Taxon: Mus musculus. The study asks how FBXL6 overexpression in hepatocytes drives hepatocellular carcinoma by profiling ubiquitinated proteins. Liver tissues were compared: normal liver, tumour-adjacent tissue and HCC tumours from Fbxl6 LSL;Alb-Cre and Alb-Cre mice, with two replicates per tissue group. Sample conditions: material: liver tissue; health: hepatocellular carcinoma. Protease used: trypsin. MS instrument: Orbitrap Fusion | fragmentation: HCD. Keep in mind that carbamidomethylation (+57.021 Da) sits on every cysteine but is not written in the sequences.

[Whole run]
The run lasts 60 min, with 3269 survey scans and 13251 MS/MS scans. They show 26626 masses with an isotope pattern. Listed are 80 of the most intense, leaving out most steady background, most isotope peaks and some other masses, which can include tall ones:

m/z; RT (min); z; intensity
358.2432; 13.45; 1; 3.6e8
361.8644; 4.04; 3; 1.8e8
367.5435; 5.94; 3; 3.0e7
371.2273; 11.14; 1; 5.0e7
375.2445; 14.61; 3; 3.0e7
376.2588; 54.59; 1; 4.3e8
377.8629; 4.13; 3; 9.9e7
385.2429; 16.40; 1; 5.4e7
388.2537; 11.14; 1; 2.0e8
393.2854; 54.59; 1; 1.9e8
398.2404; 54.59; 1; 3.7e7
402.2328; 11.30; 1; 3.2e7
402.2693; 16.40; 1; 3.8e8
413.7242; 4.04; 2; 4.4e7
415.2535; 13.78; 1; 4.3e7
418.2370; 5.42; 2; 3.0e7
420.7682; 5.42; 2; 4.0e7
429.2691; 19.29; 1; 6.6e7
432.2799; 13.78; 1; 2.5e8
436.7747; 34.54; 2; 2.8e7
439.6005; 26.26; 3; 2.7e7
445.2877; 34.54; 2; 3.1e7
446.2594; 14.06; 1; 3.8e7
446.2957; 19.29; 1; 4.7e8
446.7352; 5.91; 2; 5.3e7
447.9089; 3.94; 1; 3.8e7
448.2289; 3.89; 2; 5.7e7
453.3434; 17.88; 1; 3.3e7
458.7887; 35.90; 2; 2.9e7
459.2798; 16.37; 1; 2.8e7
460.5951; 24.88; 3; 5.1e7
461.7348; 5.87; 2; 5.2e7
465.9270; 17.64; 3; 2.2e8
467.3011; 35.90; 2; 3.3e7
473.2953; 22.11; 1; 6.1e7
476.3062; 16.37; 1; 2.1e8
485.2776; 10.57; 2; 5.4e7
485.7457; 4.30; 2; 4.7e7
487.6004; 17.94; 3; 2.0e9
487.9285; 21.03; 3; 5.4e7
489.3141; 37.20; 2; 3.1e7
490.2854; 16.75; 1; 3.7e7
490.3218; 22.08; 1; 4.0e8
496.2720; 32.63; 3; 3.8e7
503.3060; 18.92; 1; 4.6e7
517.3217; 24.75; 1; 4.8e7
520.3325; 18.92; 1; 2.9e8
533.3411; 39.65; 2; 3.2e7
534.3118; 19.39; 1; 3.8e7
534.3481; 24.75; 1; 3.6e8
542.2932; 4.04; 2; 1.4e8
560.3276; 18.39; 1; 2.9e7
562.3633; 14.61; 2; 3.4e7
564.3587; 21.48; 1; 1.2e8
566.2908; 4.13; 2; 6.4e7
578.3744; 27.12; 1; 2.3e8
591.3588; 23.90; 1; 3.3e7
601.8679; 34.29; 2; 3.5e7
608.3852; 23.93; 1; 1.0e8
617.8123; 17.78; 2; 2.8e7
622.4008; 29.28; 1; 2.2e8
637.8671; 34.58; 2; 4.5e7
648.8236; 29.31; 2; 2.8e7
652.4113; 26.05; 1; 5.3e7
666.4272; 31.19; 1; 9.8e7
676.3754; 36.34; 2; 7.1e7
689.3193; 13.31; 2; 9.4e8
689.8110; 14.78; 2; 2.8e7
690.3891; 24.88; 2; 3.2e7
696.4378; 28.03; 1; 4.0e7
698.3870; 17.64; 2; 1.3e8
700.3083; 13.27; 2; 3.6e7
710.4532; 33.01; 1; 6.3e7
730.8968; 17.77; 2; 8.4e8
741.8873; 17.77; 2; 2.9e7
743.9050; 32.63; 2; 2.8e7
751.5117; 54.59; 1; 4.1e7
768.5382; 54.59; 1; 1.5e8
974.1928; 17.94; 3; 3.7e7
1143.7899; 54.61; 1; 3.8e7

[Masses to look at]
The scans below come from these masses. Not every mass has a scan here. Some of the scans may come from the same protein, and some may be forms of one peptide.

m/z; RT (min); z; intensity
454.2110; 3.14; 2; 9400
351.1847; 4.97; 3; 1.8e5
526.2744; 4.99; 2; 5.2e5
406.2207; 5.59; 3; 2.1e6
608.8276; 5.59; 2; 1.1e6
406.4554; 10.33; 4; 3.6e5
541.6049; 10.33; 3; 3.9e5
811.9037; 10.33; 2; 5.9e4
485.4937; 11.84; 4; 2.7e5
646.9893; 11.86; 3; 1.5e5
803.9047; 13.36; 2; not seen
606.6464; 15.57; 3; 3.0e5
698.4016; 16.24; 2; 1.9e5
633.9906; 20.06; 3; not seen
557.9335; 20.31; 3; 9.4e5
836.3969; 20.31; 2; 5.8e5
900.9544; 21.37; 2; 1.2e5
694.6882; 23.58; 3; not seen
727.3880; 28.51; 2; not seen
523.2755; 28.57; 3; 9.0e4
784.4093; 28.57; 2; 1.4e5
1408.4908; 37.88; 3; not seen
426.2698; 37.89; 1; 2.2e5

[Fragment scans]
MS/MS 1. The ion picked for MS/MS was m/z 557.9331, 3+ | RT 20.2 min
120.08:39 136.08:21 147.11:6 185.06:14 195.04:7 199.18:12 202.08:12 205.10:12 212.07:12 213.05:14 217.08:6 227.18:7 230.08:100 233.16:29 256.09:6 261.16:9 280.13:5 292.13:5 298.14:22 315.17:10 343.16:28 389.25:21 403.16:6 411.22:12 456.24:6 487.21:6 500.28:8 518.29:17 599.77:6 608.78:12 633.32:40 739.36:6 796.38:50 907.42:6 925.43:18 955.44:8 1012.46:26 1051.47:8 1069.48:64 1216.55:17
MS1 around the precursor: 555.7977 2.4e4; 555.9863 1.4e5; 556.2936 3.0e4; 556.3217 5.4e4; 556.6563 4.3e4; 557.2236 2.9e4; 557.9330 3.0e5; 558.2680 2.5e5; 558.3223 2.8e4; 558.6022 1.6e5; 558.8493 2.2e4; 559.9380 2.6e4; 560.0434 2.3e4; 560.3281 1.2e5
Possible sequences:
* DNILFGSEYDEK(gg)K (prob. 0.98)
Assignments: 120.08 F immonium, 136.08 Y immonium, 147.11 y1, 199.18 int IL-CO, 202.08 a2, 205.10 int FG, 212.07 b2-H2O, 213.05 b2-NH3, 217.08 int SE, 227.18 int IL, 230.08 b2, 233.16 int LF-CO, 261.16 int LF, 292.13 int FGS, 315.17 a3, 343.16 b3, 389.25 y2, 456.24 b4, 487.21 int DEK(gg), 500.28 y3-H2O, 518.29 y3, 599.77 y9-H2O++, 608.78 y9++, 633.32 y4, 796.38 y5, 907.42 y6-H2O, 925.43 y6, 1012.46 y7, 1051.47 y8-H2O, 1069.48 y8, 1216.55 y9

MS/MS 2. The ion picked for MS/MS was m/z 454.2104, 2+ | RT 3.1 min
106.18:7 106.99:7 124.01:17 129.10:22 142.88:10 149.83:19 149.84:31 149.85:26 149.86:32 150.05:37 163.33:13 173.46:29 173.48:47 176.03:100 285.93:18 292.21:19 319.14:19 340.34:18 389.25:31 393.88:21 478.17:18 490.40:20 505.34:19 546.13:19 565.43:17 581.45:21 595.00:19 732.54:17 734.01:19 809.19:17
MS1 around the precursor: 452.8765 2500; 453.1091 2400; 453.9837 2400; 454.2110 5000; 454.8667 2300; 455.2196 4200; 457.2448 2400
Possible sequences: unidentified

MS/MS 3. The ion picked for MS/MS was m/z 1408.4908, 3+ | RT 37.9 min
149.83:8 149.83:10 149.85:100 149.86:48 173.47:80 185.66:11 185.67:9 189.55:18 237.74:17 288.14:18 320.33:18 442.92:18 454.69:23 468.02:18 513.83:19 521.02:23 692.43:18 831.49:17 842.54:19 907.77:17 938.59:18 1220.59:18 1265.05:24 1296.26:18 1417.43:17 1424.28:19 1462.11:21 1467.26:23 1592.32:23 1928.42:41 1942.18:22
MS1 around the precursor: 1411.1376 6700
Possible sequences: no confident match

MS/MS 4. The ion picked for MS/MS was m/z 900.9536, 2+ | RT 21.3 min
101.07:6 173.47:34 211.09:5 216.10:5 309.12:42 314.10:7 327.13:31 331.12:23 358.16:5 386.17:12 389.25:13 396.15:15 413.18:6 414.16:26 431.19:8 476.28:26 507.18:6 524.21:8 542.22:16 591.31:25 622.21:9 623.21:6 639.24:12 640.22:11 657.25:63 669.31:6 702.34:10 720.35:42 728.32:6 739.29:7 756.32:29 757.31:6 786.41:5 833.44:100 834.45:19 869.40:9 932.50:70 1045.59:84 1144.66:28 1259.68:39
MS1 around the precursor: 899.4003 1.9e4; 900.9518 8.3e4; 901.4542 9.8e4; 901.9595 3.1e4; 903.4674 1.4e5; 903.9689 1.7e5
Possible sequences:
* (pyro)-QSQSQDVLVLEDSK(gg)K (prob. 0.98)
Assignments: 101.07 Q immonium, 216.10 int SQ, 309.12 b3-H2O, 327.13 b3, 331.12 int SQD, 358.16 int LED, 386.17 a4, 389.25 y2, 396.15 b4-H2O, 414.16 b4, 431.19 int SQSQ, 476.28 y3, 524.21 b5-H2O, 542.22 b5, 591.31 y4, 639.24 b6-H2O, 640.22 b6-NH3, 657.25 b6, 702.34 y5-H2O, 720.35 y5, 728.32 a7, 739.29 b7-NH3, 756.32 b7, 833.44 y6, 869.40 b8, 932.50 y7, 1045.59 y8, 1144.66 y9, 1259.68 y10

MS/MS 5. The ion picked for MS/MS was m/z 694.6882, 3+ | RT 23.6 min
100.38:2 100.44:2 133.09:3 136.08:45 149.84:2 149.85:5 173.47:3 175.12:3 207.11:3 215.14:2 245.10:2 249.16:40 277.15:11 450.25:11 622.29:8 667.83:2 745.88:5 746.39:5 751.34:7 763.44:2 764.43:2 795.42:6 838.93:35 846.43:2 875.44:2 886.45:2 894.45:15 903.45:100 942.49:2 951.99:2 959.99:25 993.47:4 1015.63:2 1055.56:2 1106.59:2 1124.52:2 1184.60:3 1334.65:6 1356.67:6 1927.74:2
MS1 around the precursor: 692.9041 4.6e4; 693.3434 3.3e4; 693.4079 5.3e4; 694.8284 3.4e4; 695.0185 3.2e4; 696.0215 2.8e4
Possible sequences:
* YLESVRPLMK(gg)EGDFQR (prob. 0.99)
Assignments: 136.08 Y immonium, 175.12 y1, 249.16 a2, 277.15 b2, 450.25 y3, 622.29 y5, 667.83 y10++, 745.88 y11++, 746.39 y11++ isotope, 751.34 y6, 795.42 y12++, 838.93 y13++, 894.45 y14-H2O++, 903.45 y14++, 959.99 y15++, 993.47 y7, 1124.52 y8, 1334.65 y10

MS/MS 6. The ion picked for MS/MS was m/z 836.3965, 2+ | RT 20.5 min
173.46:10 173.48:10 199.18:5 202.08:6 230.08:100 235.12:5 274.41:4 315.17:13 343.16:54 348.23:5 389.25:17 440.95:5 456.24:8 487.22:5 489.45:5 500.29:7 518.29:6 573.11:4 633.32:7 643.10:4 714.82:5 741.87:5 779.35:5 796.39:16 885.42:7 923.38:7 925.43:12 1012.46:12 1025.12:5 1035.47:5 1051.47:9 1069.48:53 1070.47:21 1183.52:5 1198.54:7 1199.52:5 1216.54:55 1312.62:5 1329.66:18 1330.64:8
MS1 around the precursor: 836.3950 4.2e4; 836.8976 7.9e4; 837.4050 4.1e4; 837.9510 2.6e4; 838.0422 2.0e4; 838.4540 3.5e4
Same neutral mass as scan 1, in a different charge state and at about the same time. Recurring here: scan 1's y2, y3, y4, y5, y6, y7, y8 and y9.
Possible sequences:
* DNILFGSEYDEK(gg)K (prob. 0.95)
Assignments: 202.08 a2, 230.08 b2, 315.17 a3, 343.16 b3, 389.25 y2, 456.24 b4, 487.22 int DEK(gg), 500.29 y3-H2O, 518.29 y3, 633.32 y4, 779.35 y5-NH3, 796.39 y5, 925.43 y6, 1012.46 y7, 1051.47 y8-H2O, 1069.48 y8, 1198.54 y9-H2O, 1199.52 y9-NH3, 1216.54 y9, 1312.62 y10-NH3

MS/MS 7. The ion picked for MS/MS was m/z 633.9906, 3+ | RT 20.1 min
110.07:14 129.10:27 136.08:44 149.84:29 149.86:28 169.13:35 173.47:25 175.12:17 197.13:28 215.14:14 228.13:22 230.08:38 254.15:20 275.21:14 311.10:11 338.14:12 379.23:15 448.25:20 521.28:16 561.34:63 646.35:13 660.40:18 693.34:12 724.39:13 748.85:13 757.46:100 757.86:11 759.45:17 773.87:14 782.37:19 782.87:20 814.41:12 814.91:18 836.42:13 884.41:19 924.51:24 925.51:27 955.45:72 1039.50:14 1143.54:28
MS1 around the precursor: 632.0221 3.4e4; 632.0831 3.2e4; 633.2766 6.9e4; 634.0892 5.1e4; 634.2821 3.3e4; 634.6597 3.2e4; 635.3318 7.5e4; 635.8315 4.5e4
Possible sequences:
* GTILEK(gg)GSYSDLMDKK selected as M+1 (prob. 0.90)
Assignments: 129.10 y1-H2O, 136.08 Y immonium, 254.15 b3-H2O, 275.21 y2, 521.28 y4, 693.34 y11++, 748.85 y12-H2O++, 757.86 y12++, 814.41 y13++, 814.91 y13++ isotope, 836.42 y7, 1143.54 y10

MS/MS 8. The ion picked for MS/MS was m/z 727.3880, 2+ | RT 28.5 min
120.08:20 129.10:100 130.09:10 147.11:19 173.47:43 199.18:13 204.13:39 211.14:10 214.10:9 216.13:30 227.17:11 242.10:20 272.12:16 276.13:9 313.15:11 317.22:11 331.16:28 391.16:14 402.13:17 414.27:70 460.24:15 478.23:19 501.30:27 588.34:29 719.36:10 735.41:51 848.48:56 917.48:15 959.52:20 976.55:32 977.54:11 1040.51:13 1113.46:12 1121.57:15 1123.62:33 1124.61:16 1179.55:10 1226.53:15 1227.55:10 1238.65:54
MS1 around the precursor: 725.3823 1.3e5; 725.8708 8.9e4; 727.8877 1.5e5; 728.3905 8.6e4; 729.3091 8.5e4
Possible sequences:
* SKDFQLFSSPLGK (prob. 0.99)
Assignments: 120.08 F immonium, 129.10 y1-H2O, 130.09 y1-NH3, 147.11 y1, 204.13 y2, 211.14 int PL, 216.13 b2, 272.12 int SSP, 276.13 int FQ, 313.15 b3-H2O, 317.22 y3, 331.16 b3, 391.16 int DFQ, 414.27 y4, 478.23 b4, 501.30 y5, 588.34 y6, 719.36 b6, 735.41 y7, 848.48 y8, 959.52 y9-NH3, 976.55 y9, 1040.51 b9, 1123.62 y10, 1238.65 y11

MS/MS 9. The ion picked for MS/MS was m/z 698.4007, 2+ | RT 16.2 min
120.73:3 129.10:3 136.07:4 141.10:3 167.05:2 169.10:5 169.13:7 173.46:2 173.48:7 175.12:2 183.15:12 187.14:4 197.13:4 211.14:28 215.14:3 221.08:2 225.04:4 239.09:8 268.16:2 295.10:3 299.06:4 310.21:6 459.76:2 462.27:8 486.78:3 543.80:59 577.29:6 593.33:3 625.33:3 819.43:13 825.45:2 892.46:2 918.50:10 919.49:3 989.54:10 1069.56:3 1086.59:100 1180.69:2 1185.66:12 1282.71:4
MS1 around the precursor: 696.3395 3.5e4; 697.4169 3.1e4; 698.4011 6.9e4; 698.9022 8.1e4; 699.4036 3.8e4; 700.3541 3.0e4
Possible sequences:
* LPVPAVK(gg)DTVSR (prob. 0.99)
Assignments: 141.10 int PA-CO, 169.10 int PA, 169.13 int PV-CO, 175.12 y1, 183.15 a2, 197.13 int PV, 211.14 b2, 268.16 int VPA, 310.21 b3, 459.76 y7++, 462.27 y4, 543.80 y9++, 577.29 y5, 593.33 y10++, 625.33 int PAVK(gg)D, 819.43 y6, 918.50 y7, 989.54 y8, 1069.56 y9-NH3, 1086.59 y9, 1185.66 y10, 1282.71 y11

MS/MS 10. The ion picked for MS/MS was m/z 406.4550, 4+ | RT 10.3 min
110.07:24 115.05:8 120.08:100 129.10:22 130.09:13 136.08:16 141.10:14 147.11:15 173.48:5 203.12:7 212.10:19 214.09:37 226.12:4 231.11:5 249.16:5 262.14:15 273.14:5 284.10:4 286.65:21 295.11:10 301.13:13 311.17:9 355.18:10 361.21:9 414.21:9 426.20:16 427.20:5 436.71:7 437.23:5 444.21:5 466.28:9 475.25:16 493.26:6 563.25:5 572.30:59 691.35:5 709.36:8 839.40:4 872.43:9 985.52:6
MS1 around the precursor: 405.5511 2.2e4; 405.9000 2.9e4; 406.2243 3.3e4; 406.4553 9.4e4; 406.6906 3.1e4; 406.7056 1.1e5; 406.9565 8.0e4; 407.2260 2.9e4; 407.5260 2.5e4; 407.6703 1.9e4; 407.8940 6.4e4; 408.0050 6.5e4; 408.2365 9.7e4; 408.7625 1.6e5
Possible sequences:
* FM(ox)TK(gg)IYHPNVDK (prob. 0.99)
Assignments: 110.07 H immonium, 120.08 F immonium, 129.10 y1-H2O, 130.09 y1-NH3, 136.08 Y immonium, 147.11 y1, 212.10 int PN, 231.11 b2-CH4SO, 262.14 y2, 273.14 int YH-CO, 286.65 y5++, 295.11 b2, 301.13 int YH, 311.17 int PNV, 355.18 y6++, 361.21 y3, 414.21 int IYH, 426.20 int PNVD, 436.71 y7++, 475.25 y4, 493.26 y8++, 572.30 y5, 691.35 y6-H2O, 709.36 y6, 872.43 y7, 985.52 y8

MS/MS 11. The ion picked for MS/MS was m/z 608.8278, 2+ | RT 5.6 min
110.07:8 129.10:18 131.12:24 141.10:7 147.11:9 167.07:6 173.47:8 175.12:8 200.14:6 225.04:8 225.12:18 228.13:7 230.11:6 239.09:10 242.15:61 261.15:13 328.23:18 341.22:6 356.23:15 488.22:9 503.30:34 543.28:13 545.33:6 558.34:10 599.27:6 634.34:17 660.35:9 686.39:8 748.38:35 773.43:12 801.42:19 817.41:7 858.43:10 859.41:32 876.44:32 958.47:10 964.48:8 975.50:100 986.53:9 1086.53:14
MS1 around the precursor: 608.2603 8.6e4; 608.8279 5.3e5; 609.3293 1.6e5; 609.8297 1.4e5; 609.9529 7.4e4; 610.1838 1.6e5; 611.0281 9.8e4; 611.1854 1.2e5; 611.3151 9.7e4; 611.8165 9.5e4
Possible sequences:
* IQVQNMK(gg)NK (prob. 0.99)
Assignments: 129.10 y1-H2O, 147.11 y1, 200.14 int QV-CO, 225.12 b2-NH3, 228.13 int QV, 242.15 b2, 261.15 y2, 341.22 b3, 488.22 int NMK(gg), 503.30 y3, 634.34 y4, 748.38 y5, 859.41 y6-NH3, 876.44 y6, 958.47 y7-NH3, 975.50 y7, 1086.53 y8-NH3

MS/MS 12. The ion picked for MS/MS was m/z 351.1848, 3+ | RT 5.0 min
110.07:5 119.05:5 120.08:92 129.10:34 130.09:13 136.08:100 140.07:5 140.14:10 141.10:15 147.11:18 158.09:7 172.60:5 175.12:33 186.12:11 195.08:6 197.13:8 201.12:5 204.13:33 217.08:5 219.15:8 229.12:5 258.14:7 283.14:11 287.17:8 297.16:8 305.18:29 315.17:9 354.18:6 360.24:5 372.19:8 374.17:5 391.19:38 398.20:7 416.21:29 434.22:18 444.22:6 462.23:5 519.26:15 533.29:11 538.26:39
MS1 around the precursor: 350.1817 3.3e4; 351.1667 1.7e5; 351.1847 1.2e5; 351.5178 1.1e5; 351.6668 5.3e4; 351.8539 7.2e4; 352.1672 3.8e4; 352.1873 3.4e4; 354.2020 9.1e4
Possible sequences:
* K(gg)EFVETGK (prob. 0.99)
Assignments: 120.08 F immonium, 129.10 y1-H2O, 130.09 y1-NH3, 147.11 y1, 186.12 y2-H2O, 201.12 int VE-CO, 204.13 y2, 229.12 int VE, 258.14 y5-H2O++, 287.17 y3-H2O, 305.18 y3, 354.18 b2-H2O, 372.19 b2, 416.21 y4-H2O, 434.22 y4, 519.26 b3, 533.29 y5

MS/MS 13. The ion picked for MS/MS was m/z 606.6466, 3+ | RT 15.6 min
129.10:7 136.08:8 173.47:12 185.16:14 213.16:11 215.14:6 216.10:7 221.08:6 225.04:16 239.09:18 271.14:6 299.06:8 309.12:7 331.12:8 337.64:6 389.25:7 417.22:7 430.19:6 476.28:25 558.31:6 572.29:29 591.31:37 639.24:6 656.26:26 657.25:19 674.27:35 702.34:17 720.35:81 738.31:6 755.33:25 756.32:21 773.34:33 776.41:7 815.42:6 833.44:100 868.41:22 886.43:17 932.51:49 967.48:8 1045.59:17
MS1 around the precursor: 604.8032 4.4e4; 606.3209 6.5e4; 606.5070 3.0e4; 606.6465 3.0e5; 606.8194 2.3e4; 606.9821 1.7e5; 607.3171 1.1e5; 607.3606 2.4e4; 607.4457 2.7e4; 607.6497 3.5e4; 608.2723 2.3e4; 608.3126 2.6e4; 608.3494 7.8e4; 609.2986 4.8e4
Compared with scan 4, this peptide measures about 17.03 Da heavier. The peaks in common include scan 4's y2, y3, y4, y5, y6, y7 and y8. Moved by the same mass: that scan's b6 to 674.27, b7 to 773.34, b8 to 886.43.
Possible sequences:
* QSQSQDVLVLEDSK(gg)K (prob. 0.98)
Assignments: 129.10 y1-H2O, 185.16 int VL-CO, 213.16 int VL, 216.10 b2, 331.12 int SQD, 389.25 y2, 417.22 y6++, 430.19 int SQDV, 476.28 y3, 591.31 y4, 656.26 b6-H2O, 657.25 b6-NH3, 674.27 b6, 702.34 y5-H2O, 720.35 y5, 755.33 b7-H2O, 756.32 b7-NH3, 773.34 b7, 833.44 y6, 868.41 b8-H2O, 886.43 b8, 932.51 y7, 967.48 b9-H2O, 1045.59 y8

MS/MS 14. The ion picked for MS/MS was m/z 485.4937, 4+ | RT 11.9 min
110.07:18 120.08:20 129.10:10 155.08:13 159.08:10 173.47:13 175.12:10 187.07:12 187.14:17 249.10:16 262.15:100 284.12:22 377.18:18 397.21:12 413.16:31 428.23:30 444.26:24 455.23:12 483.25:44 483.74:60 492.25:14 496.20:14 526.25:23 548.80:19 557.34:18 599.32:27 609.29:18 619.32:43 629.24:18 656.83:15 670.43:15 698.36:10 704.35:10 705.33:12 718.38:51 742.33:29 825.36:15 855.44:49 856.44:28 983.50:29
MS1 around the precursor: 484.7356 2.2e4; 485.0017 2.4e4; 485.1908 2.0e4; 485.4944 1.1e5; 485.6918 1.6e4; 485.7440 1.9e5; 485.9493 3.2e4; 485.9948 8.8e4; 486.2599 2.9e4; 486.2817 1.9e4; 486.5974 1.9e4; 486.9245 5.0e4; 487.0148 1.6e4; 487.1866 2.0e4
Possible sequences:
* IPGEETDTIQHVK(gg)DSR (prob. 0.99)
Assignments: 110.07 H immonium, 155.08 int PG, 159.08 int GE-CO, 175.12 y1, 187.07 int GE, 262.15 y2, 284.12 int PGE, 377.18 y3, 397.21 b4, 413.16 int PGEE, 428.23 y6++, 483.25 y7-H2O++, 483.74 y7-NH3++, 492.25 y7++, 526.25 b5, 548.80 y8++, 599.32 y9++, 619.32 y4, 629.24 int PGEETD, 656.83 y10++, 698.36 y11-H2O++, 718.38 y5, 742.33 b7, 825.36 b8-H2O, 855.44 y6, 983.50 y7

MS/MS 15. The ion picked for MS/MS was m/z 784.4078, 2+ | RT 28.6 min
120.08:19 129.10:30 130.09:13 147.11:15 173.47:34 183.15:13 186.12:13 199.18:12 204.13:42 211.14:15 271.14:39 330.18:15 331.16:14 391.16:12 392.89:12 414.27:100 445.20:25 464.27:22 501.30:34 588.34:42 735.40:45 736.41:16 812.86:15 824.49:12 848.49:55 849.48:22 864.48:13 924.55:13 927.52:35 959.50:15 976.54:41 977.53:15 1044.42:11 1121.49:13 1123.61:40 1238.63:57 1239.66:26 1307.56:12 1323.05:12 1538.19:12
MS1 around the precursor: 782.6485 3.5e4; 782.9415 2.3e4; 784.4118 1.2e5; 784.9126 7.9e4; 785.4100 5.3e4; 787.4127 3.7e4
Compared with scan 8, this peptide measures about 114.04 Da heavier. Shared peaks include that scan's y4, y5, y6, y7, y8, y9, y10 and y11. Shifted by that mass: that scan's b2 to 330.18, b3 to 445.20.
Possible sequences:
* SK(gg)DFQLFSSPLGK (prob. 0.99)
Assignments: 120.08 F immonium, 129.10 y1-H2O, 130.09 y1-NH3, 147.11 y1, 183.15 int PL-CO, 186.12 y2-H2O, 204.13 y2, 211.14 int PL, 330.18 b2, 391.16 int DFQ, 414.27 y4, 445.20 b3, 501.30 y5, 588.34 y6, 735.40 y7, 848.49 y8, 959.50 y9-NH3, 976.54 y9, 1123.61 y10, 1238.63 y11

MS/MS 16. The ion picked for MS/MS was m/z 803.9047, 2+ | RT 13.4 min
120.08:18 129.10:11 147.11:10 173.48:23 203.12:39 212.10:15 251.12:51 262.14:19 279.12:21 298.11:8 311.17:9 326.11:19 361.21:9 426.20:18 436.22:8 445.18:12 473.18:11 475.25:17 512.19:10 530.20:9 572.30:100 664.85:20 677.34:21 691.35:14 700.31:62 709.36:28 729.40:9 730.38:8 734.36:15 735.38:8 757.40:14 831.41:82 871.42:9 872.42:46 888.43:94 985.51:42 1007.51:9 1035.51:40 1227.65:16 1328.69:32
Relative to scan 10, this peptide measures about 16.00 Da lighter. Recurring here: scan 10's y1, y2, y3, y4, y5, y6, y7 and y8. Moved by the same mass: scan 10's b2 to 279.12.
Possible sequences:
* FMTK(gg)IYHPNVDK (prob. 0.99)
Assignments: 120.08 F immonium, 129.10 y1-H2O, 147.11 y1, 212.10 int PN, 251.12 a2, 262.14 y2, 279.12 b2, 311.17 int PNV, 361.21 y3, 426.20 int PNVD, 475.25 y4, 572.30 y5, 664.85 y10++, 691.35 y6-H2O, 709.36 y6, 730.38 y11++, 735.38 b5, 872.42 y7, 985.51 y8, 1007.51 a7, 1035.51 b7, 1227.65 y9, 1328.69 y10

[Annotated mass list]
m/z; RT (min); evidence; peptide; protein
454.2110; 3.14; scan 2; unlabelled; -
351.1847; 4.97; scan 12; K(gg)EFVETGK; Abcc2
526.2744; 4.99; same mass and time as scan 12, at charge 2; K(gg)EFVETGK; Abcc2
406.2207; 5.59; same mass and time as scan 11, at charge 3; IQVQNMK(gg)NK; Abcc2
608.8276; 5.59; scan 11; IQVQNMK(gg)NK; Abcc2
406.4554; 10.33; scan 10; FM(ox)TK(gg)IYHPNVDK; Ube2n
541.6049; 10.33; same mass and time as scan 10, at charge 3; FM(ox)TK(gg)IYHPNVDK; Ube2n
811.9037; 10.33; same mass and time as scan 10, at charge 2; FM(ox)TK(gg)IYHPNVDK; Ube2n
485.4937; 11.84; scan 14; IPGEETDTIQHVK(gg)DSR; Cpt1a
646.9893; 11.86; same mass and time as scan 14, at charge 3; IPGEETDTIQHVK(gg)DSR; Cpt1a
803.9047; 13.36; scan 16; FMTK(gg)IYHPNVDK; Ube2n
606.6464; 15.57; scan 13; QSQSQDVLVLEDSK(gg)K; Abcc2
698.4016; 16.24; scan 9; LPVPAVK(gg)DTVSR; Cpt1a
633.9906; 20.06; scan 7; GTILEK(gg)GSYSDLMDKK selected as M+1; Abcc2
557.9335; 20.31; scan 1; DNILFGSEYDEK(gg)K; Abcc2
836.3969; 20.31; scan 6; DNILFGSEYDEK(gg)K; Abcc2
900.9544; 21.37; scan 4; (pyro)-QSQSQDVLVLEDSK(gg)K; Abcc2
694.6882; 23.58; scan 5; YLESVRPLMK(gg)EGDFQR; Cpt1a
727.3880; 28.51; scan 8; SKDFQLFSSPLGK; Tf
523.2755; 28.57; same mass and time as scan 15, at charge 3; SK(gg)DFQLFSSPLGK; Tf
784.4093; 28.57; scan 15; SK(gg)DFQLFSSPLGK; Tf
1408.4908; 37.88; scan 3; unlabelled; -
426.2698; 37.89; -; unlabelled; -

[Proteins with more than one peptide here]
- Scans 1, 4, 6, 7, 11, 12 and 13: 5 peptides of ATP-binding cassette sub-family C member 2 (Abcc2, Q8VI47). These scans cover residues 278-292, 485-493, 715-727, 835-850 and 952-959 of its 1543 residues.
- Scans 5, 9 and 14: 3 peptides of Carnitine O-palmitoyltransferase 1, liver isoform (Cpt1a, P97742). These scans cover residues 174-201 and 317-332 of its 773 residues.